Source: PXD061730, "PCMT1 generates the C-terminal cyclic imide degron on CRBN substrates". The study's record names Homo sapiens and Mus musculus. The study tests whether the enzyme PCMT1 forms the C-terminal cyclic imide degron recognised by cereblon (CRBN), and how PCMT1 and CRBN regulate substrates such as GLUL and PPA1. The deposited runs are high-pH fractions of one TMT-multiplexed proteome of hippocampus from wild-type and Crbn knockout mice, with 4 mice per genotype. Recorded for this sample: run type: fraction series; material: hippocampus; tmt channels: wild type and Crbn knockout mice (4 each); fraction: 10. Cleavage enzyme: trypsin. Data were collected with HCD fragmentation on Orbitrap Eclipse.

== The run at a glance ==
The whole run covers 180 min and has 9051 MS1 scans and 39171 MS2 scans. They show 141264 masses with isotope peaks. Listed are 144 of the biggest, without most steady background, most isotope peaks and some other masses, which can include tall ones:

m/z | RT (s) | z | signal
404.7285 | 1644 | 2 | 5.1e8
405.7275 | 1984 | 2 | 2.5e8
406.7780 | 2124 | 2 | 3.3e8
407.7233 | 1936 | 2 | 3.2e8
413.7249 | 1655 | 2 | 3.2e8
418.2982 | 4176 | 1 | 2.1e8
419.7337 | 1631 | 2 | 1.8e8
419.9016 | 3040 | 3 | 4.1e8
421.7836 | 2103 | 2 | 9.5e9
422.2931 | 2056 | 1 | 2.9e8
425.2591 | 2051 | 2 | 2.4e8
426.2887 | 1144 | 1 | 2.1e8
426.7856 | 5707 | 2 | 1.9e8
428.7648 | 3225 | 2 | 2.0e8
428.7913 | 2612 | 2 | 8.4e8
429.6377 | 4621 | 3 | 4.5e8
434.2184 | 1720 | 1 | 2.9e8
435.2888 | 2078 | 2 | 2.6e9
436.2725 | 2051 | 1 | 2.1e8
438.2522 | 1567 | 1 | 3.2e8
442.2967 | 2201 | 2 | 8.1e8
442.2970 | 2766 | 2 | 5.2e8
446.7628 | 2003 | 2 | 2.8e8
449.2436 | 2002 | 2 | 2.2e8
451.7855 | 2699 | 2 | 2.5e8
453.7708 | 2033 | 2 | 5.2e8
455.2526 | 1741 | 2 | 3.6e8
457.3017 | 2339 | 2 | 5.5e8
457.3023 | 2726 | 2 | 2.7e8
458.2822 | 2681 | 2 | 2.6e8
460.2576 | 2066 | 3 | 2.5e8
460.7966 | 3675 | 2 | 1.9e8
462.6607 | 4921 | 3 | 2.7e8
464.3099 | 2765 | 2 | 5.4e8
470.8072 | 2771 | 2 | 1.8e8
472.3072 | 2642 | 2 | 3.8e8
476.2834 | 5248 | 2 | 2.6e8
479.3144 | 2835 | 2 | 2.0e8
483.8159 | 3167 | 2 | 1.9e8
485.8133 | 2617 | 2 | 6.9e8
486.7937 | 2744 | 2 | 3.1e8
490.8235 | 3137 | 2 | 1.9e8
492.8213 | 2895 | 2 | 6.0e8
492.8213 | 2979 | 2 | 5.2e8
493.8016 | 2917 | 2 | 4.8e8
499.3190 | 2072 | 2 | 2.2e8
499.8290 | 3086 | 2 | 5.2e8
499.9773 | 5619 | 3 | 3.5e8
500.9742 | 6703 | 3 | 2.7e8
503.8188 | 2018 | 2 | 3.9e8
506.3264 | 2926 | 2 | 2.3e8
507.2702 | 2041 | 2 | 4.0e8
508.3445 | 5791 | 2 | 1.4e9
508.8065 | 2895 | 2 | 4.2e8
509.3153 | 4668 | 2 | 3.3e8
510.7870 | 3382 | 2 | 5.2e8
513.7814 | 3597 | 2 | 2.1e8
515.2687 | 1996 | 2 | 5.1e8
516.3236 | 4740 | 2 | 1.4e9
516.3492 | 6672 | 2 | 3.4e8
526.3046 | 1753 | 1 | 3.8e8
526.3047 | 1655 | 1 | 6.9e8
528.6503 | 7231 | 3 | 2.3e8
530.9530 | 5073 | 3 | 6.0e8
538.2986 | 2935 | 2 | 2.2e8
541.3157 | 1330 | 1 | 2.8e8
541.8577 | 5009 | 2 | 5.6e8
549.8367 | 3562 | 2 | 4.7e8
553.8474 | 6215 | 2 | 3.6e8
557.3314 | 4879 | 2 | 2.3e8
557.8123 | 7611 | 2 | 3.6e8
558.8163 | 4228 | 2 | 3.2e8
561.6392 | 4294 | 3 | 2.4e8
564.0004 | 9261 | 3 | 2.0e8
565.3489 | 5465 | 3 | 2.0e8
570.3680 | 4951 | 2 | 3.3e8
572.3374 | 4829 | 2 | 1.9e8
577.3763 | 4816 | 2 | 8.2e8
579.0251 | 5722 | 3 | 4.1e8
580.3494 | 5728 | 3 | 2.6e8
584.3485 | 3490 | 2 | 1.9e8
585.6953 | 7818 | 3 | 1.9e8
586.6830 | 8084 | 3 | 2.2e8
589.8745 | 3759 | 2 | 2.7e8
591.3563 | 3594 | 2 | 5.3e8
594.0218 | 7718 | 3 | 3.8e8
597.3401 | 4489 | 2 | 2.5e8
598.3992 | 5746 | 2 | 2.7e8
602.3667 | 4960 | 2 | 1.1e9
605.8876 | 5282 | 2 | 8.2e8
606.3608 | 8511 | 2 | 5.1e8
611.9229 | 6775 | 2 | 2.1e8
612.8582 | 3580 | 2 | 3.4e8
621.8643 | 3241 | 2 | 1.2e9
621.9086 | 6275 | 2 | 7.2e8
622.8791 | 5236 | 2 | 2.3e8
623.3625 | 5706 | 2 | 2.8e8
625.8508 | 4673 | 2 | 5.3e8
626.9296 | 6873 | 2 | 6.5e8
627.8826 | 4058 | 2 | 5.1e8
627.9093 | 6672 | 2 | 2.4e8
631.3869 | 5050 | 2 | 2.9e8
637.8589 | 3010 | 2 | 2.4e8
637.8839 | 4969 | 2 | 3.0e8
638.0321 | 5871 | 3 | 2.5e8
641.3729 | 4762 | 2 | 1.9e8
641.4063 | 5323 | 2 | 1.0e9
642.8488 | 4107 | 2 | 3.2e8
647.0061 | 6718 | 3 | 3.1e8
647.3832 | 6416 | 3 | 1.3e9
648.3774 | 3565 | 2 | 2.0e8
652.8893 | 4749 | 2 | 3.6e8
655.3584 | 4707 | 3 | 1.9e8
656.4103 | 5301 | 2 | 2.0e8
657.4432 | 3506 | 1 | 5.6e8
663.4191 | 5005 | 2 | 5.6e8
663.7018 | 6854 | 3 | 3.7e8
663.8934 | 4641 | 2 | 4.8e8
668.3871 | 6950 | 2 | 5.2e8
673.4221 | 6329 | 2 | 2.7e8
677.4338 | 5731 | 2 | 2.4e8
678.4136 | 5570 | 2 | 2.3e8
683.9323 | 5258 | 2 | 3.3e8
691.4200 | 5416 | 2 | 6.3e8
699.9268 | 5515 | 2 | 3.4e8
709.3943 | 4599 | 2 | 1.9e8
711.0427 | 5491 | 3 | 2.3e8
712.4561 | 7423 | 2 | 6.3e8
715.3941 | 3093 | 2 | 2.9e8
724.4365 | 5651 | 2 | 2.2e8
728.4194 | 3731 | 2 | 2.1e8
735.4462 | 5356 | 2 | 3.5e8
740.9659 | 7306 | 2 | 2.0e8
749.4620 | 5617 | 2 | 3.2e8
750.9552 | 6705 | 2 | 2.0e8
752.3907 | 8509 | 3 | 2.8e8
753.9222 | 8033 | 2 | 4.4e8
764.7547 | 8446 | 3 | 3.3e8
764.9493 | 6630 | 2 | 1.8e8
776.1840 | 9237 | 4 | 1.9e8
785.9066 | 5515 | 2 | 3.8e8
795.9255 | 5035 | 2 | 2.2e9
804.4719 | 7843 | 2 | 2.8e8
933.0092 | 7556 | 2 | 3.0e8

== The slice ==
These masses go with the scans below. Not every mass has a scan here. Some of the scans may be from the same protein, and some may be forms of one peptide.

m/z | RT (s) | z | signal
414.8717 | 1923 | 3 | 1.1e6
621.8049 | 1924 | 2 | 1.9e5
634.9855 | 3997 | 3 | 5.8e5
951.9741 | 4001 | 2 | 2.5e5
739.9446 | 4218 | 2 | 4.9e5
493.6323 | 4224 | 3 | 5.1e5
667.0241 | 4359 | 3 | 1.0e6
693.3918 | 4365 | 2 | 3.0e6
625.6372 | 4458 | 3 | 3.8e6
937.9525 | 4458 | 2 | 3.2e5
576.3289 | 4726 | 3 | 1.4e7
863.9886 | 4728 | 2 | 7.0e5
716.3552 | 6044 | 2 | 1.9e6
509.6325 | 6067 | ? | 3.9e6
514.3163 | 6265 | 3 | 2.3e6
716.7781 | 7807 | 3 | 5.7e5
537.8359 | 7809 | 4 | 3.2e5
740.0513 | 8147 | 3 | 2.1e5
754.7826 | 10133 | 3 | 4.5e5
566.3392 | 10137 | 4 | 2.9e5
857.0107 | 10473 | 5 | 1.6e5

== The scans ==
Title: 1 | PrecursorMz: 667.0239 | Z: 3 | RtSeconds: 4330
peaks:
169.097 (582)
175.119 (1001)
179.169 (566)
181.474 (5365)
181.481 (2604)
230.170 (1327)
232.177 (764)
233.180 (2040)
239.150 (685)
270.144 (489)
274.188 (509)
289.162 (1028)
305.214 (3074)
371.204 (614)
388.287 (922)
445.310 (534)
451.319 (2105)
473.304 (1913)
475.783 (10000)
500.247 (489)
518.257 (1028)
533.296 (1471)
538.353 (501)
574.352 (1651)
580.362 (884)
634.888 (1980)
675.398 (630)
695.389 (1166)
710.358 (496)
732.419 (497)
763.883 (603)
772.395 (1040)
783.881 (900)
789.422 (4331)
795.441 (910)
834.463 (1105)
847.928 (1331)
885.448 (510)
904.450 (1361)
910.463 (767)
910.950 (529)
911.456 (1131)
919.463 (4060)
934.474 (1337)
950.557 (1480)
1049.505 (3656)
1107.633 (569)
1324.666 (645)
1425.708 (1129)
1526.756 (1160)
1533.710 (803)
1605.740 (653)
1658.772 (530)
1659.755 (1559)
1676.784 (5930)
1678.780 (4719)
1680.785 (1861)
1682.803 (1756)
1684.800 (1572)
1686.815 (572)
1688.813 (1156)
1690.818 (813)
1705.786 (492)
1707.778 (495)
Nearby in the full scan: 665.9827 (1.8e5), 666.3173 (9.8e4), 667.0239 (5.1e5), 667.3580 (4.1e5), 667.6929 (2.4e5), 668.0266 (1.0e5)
Sequence: (tmtpro)-PATTGSDDVRDEK(tmtpro)
How sure: confident
Assignments: 305.21 -> whole tag; 371.20 -> internal-DVR; 445.31 -> a2; 451.32 -> y1; 473.30 -> b2; 475.78 -> y5++; 500.25 -> internal-VRDE; 533.30 -> y6++; 574.35 -> b3; 580.36 -> y2; 675.40 -> b4; 695.39 -> y3; 710.36 -> b11++; 732.42 -> b5; 763.88 -> y11++; 834.46 -> y4-NH3; 934.47 -> b7; 950.56 -> y5; 1049.51 -> b8; 1324.67 -> y9; 1425.71 -> y10; 1526.76 -> y11

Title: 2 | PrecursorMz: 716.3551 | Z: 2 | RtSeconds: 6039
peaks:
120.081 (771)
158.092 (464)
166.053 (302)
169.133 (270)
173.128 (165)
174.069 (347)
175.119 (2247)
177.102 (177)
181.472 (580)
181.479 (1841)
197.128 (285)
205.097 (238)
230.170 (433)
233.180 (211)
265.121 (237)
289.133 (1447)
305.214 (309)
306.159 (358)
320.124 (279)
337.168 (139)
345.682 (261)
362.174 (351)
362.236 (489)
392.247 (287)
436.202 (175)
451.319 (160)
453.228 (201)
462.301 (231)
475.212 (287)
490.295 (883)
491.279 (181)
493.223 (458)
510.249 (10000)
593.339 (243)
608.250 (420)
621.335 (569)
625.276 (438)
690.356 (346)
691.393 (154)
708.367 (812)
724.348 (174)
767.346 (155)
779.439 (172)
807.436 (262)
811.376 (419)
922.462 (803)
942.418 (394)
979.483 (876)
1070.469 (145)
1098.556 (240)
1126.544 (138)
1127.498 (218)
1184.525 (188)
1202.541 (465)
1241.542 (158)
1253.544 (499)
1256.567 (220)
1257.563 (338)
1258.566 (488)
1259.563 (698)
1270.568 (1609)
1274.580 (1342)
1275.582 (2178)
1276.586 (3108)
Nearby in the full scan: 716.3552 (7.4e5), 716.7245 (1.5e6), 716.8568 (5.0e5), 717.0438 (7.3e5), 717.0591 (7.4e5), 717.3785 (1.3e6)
Sequence: (tmtpro)-GQMSVDGFMR
How sure: confident
Assignments: 120.08 -> immonium F; 158.09 -> y1-NH3; 175.12 -> y1; 177.10 -> internal-GF-CO; 205.10 -> internal-GF; 289.13 -> y2-NH3; 305.21 -> whole tag; 306.16 -> y2; 320.12 -> internal-DGF; 362.24 -> b1; 436.20 -> y3-NH3; 453.23 -> y3; 462.30 -> a2; 490.30 -> b2; 493.22 -> y4-NH3; 510.25 -> y4; 593.34 -> a3; 608.25 -> y5-NH3; 621.34 -> b3; 625.28 -> y5; 690.36 -> b4-H2O; 708.37 -> b4; 724.35 -> y6; 779.44 -> a5; 807.44 -> b5; 811.38 -> y7; 922.46 -> b6; 942.42 -> y8; 979.48 -> b7; 1070.47 -> y9; 1098.56 -> a8; 1126.54 -> b8

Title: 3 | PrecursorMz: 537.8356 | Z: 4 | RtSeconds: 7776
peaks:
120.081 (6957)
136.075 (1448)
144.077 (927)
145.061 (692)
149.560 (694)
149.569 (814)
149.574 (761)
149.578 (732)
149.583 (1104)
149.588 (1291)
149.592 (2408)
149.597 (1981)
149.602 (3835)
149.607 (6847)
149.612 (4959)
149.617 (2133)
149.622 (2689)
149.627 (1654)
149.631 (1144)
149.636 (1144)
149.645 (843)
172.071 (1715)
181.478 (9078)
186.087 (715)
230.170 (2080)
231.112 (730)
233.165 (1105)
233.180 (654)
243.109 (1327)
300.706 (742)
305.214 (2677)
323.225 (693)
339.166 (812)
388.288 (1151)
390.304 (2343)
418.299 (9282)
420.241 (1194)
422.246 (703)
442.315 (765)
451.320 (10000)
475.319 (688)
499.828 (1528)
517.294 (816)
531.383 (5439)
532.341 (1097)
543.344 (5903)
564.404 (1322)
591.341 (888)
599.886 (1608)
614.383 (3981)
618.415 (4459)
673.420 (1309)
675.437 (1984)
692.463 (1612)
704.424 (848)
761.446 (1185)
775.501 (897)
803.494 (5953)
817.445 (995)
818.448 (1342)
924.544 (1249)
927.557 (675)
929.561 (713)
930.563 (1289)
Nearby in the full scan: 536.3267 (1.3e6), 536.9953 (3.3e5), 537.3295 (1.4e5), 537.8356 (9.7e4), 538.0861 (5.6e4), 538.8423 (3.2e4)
Sequence: (tmtpro)-IISGQFLSDK(tmtpro)K(tmtpro)
How sure: confident
Assignments: 120.08 -> immonium F; 145.06 -> internal-SG; 186.09 -> internal-GQ; 305.21 -> whole tag; 390.30 -> a1; 418.30 -> b1; 442.32 -> y2++; 451.32 -> y1; 499.83 -> y3++; 531.38 -> b2; 543.34 -> y4++; 599.89 -> y5++; 618.42 -> b3; 673.42 -> y6++; 675.44 -> b4; 775.50 -> a5; 803.49 -> b5

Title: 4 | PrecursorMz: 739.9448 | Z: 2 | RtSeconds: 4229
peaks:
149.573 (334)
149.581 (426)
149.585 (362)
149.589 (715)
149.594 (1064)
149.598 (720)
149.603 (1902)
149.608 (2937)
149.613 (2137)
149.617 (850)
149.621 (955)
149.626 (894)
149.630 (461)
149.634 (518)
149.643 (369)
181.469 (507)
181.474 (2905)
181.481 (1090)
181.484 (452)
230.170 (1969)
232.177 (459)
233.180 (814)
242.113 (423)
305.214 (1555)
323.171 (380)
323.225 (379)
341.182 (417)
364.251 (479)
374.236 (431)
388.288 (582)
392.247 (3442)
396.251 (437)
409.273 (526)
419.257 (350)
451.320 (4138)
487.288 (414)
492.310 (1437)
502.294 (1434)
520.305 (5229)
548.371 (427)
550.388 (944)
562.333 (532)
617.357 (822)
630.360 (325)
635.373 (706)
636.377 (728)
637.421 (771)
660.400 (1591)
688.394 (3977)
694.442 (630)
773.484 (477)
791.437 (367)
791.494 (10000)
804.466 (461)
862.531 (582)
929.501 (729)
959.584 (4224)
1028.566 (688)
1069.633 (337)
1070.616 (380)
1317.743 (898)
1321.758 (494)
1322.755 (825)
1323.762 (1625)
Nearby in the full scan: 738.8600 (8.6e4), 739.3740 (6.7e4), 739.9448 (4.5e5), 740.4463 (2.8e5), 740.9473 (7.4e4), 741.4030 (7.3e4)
Sequence: (tmtpro)-SQPAPGSVK(tmtpro)
How sure: confident
Assignments: 242.11 -> internal-PGS; 305.21 -> whole tag; 323.17 -> internal-PAPG; 341.18 -> internal-PGSV; 364.25 -> a1; 392.25 -> b1; 396.25 -> y5++; 451.32 -> y1; 492.31 -> a2; 502.29 -> b2-H2O; 520.31 -> b2; 550.39 -> y2; 617.36 -> b3; 637.42 -> y3; 660.40 -> a4; 688.39 -> b4; 694.44 -> y4; 773.48 -> y5-H2O; 791.49 -> y5; 862.53 -> y6; 929.50 -> b7; 959.58 -> y7; 1028.57 -> b8; 1069.63 -> y8-H2O; 1070.62 -> y8-NH3

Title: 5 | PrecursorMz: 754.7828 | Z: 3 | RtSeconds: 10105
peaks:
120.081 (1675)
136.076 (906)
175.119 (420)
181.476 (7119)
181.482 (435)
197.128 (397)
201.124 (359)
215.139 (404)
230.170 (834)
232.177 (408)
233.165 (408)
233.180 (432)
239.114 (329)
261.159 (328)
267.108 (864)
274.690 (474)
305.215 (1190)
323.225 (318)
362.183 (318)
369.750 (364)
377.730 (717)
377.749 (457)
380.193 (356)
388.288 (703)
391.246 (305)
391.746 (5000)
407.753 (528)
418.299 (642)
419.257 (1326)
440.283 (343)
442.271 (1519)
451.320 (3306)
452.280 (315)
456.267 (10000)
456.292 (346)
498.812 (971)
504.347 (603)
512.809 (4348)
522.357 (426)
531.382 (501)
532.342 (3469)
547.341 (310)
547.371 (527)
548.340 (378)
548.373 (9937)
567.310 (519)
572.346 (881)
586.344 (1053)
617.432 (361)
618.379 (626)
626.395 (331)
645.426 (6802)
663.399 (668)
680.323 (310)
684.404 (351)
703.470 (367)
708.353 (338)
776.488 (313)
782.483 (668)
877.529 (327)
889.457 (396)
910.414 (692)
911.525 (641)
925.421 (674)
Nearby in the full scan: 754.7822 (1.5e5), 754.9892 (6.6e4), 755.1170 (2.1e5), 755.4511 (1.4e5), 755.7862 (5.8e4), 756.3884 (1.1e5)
Sequence: (tmtpro)-NIIHELFLTTLDPK(tmtpro)
How sure: confident
Assignments: 120.08 -> immonium F; 197.13 -> internal-LT-H2O; 215.14 -> internal-LT; 233.17 -> internal-LF-CO; 239.11 -> internal-HE-CO; 261.16 -> internal-LF; 267.11 -> internal-HE; 274.69 -> y2++; 305.22 -> whole tag; 362.18 -> internal-IHE-H2O; 380.19 -> internal-IHE; 391.75 -> b4++; 419.26 -> b1; 451.32 -> y1; 456.27 -> b5++; 504.35 -> a2; 512.81 -> b6++; 532.34 -> b2; 548.37 -> y2; 586.34 -> b7++; 617.43 -> a3; 645.43 -> b3; 663.40 -> y3; 684.40 -> b9-H2O++; 776.49 -> y4; 782.48 -> b4; 877.53 -> y5; 911.53 -> b5

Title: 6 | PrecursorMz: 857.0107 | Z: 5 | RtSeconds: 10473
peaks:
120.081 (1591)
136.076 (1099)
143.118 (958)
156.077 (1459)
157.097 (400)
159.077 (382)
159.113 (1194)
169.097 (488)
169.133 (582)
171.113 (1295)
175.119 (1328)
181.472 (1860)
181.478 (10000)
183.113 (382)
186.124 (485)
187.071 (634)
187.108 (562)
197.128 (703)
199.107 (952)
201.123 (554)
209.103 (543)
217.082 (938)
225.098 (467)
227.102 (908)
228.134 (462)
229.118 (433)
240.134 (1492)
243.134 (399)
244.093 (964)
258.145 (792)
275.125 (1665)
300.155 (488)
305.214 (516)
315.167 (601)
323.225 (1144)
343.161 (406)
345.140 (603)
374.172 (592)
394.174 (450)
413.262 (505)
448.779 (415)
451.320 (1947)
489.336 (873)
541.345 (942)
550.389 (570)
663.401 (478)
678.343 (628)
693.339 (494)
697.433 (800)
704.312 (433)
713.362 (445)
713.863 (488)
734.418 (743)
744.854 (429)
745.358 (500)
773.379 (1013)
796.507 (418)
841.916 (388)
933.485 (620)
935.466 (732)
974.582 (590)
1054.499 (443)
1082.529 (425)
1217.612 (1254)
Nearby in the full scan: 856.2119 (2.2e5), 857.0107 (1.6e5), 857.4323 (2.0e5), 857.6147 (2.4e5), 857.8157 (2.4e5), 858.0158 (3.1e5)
Sequence: unassigned

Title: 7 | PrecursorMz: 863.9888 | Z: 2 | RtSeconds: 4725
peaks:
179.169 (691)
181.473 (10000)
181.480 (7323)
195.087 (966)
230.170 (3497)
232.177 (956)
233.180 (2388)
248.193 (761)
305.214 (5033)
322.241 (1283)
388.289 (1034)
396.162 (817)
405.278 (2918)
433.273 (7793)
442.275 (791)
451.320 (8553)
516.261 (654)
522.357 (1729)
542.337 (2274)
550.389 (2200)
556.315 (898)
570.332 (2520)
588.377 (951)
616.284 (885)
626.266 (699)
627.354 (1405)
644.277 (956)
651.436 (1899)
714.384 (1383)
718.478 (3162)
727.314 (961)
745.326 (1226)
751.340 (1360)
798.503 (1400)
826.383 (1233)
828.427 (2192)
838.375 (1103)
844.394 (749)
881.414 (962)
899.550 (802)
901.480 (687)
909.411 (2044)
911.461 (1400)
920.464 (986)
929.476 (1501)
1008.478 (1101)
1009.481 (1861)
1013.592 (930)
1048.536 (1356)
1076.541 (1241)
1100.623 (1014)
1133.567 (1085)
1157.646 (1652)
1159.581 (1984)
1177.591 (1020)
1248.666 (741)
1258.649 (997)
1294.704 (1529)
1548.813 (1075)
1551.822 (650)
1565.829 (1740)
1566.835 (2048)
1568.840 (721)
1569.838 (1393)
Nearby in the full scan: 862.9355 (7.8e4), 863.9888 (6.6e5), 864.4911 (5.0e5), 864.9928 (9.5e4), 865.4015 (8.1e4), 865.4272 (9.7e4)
Sequence: (tmtpro)-QHGSNTFTVK(tmtpro)
How sure: confident
Assignments: 195.09 -> internal-HG; 305.21 -> whole tag; 396.16 -> internal-HGSN; 405.28 -> a1; 433.27 -> b1; 451.32 -> y1; 542.34 -> a2; 550.39 -> y2; 570.33 -> b2; 627.35 -> b3; 651.44 -> y3; 714.38 -> b4; 798.50 -> y4; 828.43 -> b5; 899.55 -> y5; 901.48 -> a6; 911.46 -> b6-H2O; 929.48 -> b6; 1013.59 -> y6; 1076.54 -> b7; 1100.62 -> y7; 1157.65 -> y8; 1159.58 -> b8-H2O; 1177.59 -> b8; 1258.65 -> b9-H2O; 1294.70 -> y9

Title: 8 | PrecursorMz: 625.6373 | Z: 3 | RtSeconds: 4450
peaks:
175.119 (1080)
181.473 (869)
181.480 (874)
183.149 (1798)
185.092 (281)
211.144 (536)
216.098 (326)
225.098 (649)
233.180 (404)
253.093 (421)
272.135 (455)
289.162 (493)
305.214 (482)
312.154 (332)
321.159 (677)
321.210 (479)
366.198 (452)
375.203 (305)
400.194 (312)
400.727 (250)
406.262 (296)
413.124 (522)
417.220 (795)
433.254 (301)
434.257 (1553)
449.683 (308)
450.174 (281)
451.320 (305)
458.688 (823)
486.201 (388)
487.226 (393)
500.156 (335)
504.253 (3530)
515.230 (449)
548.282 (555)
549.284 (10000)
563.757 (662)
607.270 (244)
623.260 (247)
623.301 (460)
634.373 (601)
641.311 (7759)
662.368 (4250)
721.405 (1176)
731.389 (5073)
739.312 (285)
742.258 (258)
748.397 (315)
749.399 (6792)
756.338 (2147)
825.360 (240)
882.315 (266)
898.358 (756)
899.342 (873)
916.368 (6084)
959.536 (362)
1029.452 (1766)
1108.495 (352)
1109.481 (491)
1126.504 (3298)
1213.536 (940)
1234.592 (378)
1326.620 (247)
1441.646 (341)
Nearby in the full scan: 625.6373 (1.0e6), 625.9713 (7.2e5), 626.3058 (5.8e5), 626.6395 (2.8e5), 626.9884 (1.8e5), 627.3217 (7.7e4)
Sequence: (tmtpro)-EDLSPIC(cam)DHSQNR
How sure: confident
Assignments: 175.12 -> y1; 183.15 -> internal-PI-CO; 185.09 -> internal-SP; 211.14 -> internal-PI; 216.10 -> internal-SQ; 225.10 -> internal-HS; 253.09 -> internal-DH; 272.14 -> y2-NH3; 289.16 -> y2; 305.21 -> whole tag; 312.15 -> y5-H2O++; 321.16 -> y5++; 400.19 -> y3-NH3; 406.26 -> a1; 413.12 -> internal-C(cam)DH; 417.22 -> y3; 434.26 -> b1; 449.68 -> y7-H2O++; 450.17 -> y7-NH3++; 458.69 -> y7++; 486.20 -> internal-PIC(cam)D; 487.23 -> y4-NH3; 500.16 -> internal-C(cam)DHS; 504.25 -> y4; 515.23 -> y8++; 549.28 -> b2; 563.76 -> y9++; 607.27 -> y10++; 623.26 -> internal-PIC(cam)DH; 623.30 -> y5-H2O; 634.37 -> a3; 641.31 -> y5; 662.37 -> b3; 721.41 -> a4; 731.39 -> b4-H2O; 739.31 -> y6-NH3; 749.40 -> b4; 756.34 -> y6; 898.36 -> y7-H2O; 899.34 -> y7-NH3; 916.37 -> y7; 959.54 -> b6; 1029.45 -> y8; 1108.50 -> y9-H2O; 1109.48 -> y9-NH3; 1126.50 -> y9; 1213.54 -> y10; 1234.59 -> b8; 1326.62 -> y11; 1441.65 -> y12

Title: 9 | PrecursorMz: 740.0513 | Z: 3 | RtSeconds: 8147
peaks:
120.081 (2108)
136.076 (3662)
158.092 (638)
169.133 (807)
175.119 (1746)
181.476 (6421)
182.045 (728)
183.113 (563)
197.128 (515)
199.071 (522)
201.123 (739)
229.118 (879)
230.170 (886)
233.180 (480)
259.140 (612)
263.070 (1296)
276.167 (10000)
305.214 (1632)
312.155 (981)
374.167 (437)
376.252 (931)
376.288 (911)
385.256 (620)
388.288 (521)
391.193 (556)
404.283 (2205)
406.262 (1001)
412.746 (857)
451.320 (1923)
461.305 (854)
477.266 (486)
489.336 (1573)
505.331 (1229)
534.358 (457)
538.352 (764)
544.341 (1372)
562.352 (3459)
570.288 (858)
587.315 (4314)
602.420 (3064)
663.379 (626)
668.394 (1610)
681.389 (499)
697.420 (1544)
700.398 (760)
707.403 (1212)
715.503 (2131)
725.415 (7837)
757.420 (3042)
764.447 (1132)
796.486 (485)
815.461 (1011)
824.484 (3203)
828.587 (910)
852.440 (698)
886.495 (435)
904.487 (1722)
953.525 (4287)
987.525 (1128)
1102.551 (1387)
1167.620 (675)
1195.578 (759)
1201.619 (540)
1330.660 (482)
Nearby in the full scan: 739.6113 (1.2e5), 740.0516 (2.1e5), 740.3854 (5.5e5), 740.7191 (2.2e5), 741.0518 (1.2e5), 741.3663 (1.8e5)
Sequence: (tmtpro)-VGTYVEVDM(ox)FGLPVDTR
How sure: confident
Assignments: 120.08 -> immonium F; 136.08 -> immonium Y; 158.09 -> y1-NH3; 169.13 -> internal-PV-CO; 175.12 -> y1; 197.13 -> internal-PV; 201.12 -> internal-VE-CO; 229.12 -> internal-VE; 259.14 -> y2-NH3; 263.07 -> internal-DM(ox); 276.17 -> y2; 305.21 -> whole tag; 312.16 -> internal-PVD; 374.17 -> y3-NH3; 376.29 -> a1; 391.19 -> y3; 404.28 -> b1; 461.31 -> b2; 534.36 -> a3; 544.34 -> b3-H2O; 562.35 -> b3; 570.29 -> y5-NH3; 587.32 -> y5; 697.42 -> a4; 700.40 -> y6; 707.40 -> b4-H2O; 725.42 -> b4; 757.42 -> y7; 796.49 -> a5; 824.48 -> b5; 904.49 -> y8; 953.53 -> b6; 987.53 -> y9-CH4SO; 1102.55 -> y10-CH4SO; 1167.62 -> b8; 1201.62 -> y11-CH4SO; 1330.66 -> y12-CH4SO

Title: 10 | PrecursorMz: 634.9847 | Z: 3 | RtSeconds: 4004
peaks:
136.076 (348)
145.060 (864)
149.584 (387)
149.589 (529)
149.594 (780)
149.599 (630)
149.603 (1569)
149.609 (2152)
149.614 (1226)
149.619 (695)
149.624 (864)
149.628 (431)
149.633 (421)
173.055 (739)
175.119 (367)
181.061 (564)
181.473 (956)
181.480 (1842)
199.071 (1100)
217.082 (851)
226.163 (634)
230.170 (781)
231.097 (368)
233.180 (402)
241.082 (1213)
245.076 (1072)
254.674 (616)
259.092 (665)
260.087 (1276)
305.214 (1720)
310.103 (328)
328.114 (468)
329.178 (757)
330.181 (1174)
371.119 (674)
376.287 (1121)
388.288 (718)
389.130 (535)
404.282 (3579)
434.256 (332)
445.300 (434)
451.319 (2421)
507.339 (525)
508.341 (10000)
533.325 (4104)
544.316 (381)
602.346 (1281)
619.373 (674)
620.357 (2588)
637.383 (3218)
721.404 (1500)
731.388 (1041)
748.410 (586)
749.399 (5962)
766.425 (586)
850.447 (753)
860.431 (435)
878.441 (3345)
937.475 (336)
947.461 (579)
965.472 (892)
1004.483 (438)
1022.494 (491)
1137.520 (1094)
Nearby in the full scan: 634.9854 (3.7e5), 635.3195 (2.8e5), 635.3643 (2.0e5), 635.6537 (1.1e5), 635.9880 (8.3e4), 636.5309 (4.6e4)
Sequence: (tmtpro)-VESEESGDEEGK(tmtpro)
How sure: confident
Assignments: 145.06 -> internal-SG; 173.06 -> internal-GD; 199.07 -> internal-ES-H2O; 217.08 -> internal-ES; 226.16 -> y1++; 231.10 -> internal-EE-CO; 241.08 -> internal-EE-H2O; 245.08 -> internal-DE; 254.67 -> y2++; 259.09 -> internal-EE; 260.09 -> internal-SGD; 305.21 -> whole tag; 376.29 -> a1; 389.13 -> internal-ESGD; 404.28 -> b1; 451.32 -> y1; 508.34 -> y2; 533.33 -> b2; 602.35 -> b3-H2O; 619.37 -> y3-H2O; 620.36 -> b3; 637.38 -> y3; 721.40 -> a4; 731.39 -> b4-H2O; 748.41 -> y4-H2O; 749.40 -> b4; 766.43 -> y4; 850.45 -> a5; 860.43 -> b5-H2O; 878.44 -> b5; 937.48 -> a6; 947.46 -> b6-H2O; 965.47 -> b6; 1004.48 -> b7-H2O; 1022.49 -> b7; 1137.52 -> b8

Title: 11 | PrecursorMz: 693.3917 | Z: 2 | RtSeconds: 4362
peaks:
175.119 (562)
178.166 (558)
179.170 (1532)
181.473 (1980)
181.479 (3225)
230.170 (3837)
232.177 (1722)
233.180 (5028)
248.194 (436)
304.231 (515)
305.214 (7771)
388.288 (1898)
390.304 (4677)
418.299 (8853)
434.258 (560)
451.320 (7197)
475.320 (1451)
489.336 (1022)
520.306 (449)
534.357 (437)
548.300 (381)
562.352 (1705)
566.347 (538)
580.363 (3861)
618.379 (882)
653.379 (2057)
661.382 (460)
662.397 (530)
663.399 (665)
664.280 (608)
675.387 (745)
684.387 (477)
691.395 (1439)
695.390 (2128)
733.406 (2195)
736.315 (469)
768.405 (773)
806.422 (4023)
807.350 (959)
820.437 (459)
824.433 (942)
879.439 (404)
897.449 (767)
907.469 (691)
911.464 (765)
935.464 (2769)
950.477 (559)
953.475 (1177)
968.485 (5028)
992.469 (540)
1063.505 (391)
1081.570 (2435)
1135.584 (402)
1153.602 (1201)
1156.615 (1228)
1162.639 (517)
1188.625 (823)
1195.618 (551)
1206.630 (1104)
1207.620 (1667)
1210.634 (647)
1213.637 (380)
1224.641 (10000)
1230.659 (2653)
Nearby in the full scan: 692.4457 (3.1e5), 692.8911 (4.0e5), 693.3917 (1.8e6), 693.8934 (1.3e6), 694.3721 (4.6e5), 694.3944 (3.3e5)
Sequence: (tmtpro)-IGSEDEK(tmtpro)
How sure: confident
Assignments: 305.21 -> whole tag; 390.30 -> a1; 418.30 -> b1; 451.32 -> y1; 475.32 -> b2; 534.36 -> a3; 562.35 -> b3; 580.36 -> y2; 663.40 -> a4; 684.39 -> precursor-H2O++; 691.40 -> b4; 695.39 -> y3; 806.42 -> b5; 824.43 -> y4; 907.47 -> a6; 911.46 -> y5; 935.46 -> b6; 950.48 -> y6-H2O; 968.49 -> y6

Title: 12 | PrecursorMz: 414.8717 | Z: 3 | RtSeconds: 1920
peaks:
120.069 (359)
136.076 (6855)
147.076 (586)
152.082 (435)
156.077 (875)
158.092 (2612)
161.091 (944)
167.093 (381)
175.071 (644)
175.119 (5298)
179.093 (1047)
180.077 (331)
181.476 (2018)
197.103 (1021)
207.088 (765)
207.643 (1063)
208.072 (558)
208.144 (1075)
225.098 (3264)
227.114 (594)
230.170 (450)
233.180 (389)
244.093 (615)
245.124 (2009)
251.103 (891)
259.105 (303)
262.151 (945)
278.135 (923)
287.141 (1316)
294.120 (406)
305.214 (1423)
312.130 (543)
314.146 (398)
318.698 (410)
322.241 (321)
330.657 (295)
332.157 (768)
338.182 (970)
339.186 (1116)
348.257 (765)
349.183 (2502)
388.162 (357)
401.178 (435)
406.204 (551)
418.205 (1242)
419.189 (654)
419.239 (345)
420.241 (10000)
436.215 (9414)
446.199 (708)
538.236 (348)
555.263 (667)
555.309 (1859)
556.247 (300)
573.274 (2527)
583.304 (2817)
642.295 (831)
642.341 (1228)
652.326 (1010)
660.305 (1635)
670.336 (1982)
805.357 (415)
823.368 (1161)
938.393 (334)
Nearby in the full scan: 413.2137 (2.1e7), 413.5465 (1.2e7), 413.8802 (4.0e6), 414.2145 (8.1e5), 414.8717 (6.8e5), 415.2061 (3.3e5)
Sequence: (tmtpro)-DYSHSSSR
How sure: confident
Assignments: 136.08 -> immonium Y; 147.08 -> internal-SS-CO; 158.09 -> y1-NH3; 175.07 -> internal-SS; 175.12 -> y1; 197.10 -> internal-SH-CO; 207.09 -> internal-SH-H2O; 225.10 -> internal-SH; 245.12 -> y2-NH3; 251.10 -> internal-YS; 262.15 -> y2; 278.14 -> y5-H2O++; 287.14 -> y5++; 294.12 -> internal-SHS-H2O; 305.21 -> whole tag; 312.13 -> internal-SHS; 330.66 -> y6++; 332.16 -> y3-NH3; 349.18 -> y3; 388.16 -> internal-YSH; 418.21 -> y4-H2O; 419.19 -> y4-NH3; 420.24 -> b1; 436.22 -> y4; 555.26 -> y5-H2O; 555.31 -> a2; 556.25 -> y5-NH3; 573.27 -> y5; 583.30 -> b2; 642.30 -> y6-H2O; 642.34 -> a3; 652.33 -> b3-H2O; 660.31 -> y6; 670.34 -> b3; 805.36 -> y7-H2O; 823.37 -> y7

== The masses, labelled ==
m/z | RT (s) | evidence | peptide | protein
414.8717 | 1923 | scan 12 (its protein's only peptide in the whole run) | (tmtpro)-DYSHSSSR | Rbmxl1 (rests on one peptide)
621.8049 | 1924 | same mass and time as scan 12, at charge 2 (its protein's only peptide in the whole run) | (tmtpro)-DYSHSSSR | Rbmxl1 (rests on one peptide)
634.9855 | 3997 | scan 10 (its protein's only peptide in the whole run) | (tmtpro)-VESEESGDEEGK(tmtpro) | Ppp1r7 (rests on one peptide)
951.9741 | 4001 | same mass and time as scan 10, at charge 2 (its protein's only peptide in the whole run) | (tmtpro)-VESEESGDEEGK(tmtpro) | Ppp1r7 (rests on one peptide)
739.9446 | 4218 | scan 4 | (tmtpro)-SQPAPGSVK(tmtpro) | Plcb1
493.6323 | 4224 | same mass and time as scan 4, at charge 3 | (tmtpro)-SQPAPGSVK(tmtpro) | Plcb1
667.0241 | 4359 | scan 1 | (tmtpro)-PATTGSDDVRDEK(tmtpro) | G6pdx
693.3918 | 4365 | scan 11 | (tmtpro)-IGSEDEK(tmtpro) | Ptpn2 (or a close relative)
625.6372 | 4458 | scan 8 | (tmtpro)-EDLSPIC(cam)DHSQNR | Ptpn2
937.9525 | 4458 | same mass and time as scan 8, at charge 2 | (tmtpro)-EDLSPIC(cam)DHSQNR | Ptpn2
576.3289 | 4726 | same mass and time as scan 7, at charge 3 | (tmtpro)-QHGSNTFTVK(tmtpro) | Bin1
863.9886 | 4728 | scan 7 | (tmtpro)-QHGSNTFTVK(tmtpro) | Bin1
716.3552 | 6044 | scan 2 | (tmtpro)-GQMSVDGFMR | Plcb1
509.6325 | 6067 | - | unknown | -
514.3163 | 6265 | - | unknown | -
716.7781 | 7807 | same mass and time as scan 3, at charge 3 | (tmtpro)-IISGQFLSDK(tmtpro)K(tmtpro) | Plcb1
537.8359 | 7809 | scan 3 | (tmtpro)-IISGQFLSDK(tmtpro)K(tmtpro) | Plcb1
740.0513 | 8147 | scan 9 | (tmtpro)-VGTYVEVDM(ox)FGLPVDTR | Plcb1
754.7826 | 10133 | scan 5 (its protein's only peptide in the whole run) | (tmtpro)-NIIHELFLTTLDPK(tmtpro) | Acot9 (rests on one peptide)
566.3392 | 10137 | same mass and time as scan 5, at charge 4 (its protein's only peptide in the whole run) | (tmtpro)-NIIHELFLTTLDPK(tmtpro) | Acot9 (rests on one peptide)
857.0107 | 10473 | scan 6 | unknown | -

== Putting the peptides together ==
- Scans 2, 3, 4 and 9: 4 peptides of 1-phosphatidylinositol 4,5-bisphosphate phosphodiesterase beta-1 (Plcb1, Q9Z1B3). These scans cover residues 288-297, 682-709 and 881-889 of its 1216 residues.
- Scans 8 and 11: 2 peptides of Tyrosine-protein phosphatase non-receptor type 2 (Ptpn2, Q06180). These scans cover residues 295-307 and 318-324 of its 406 residues. 1 of the peptides could also come from a close relative.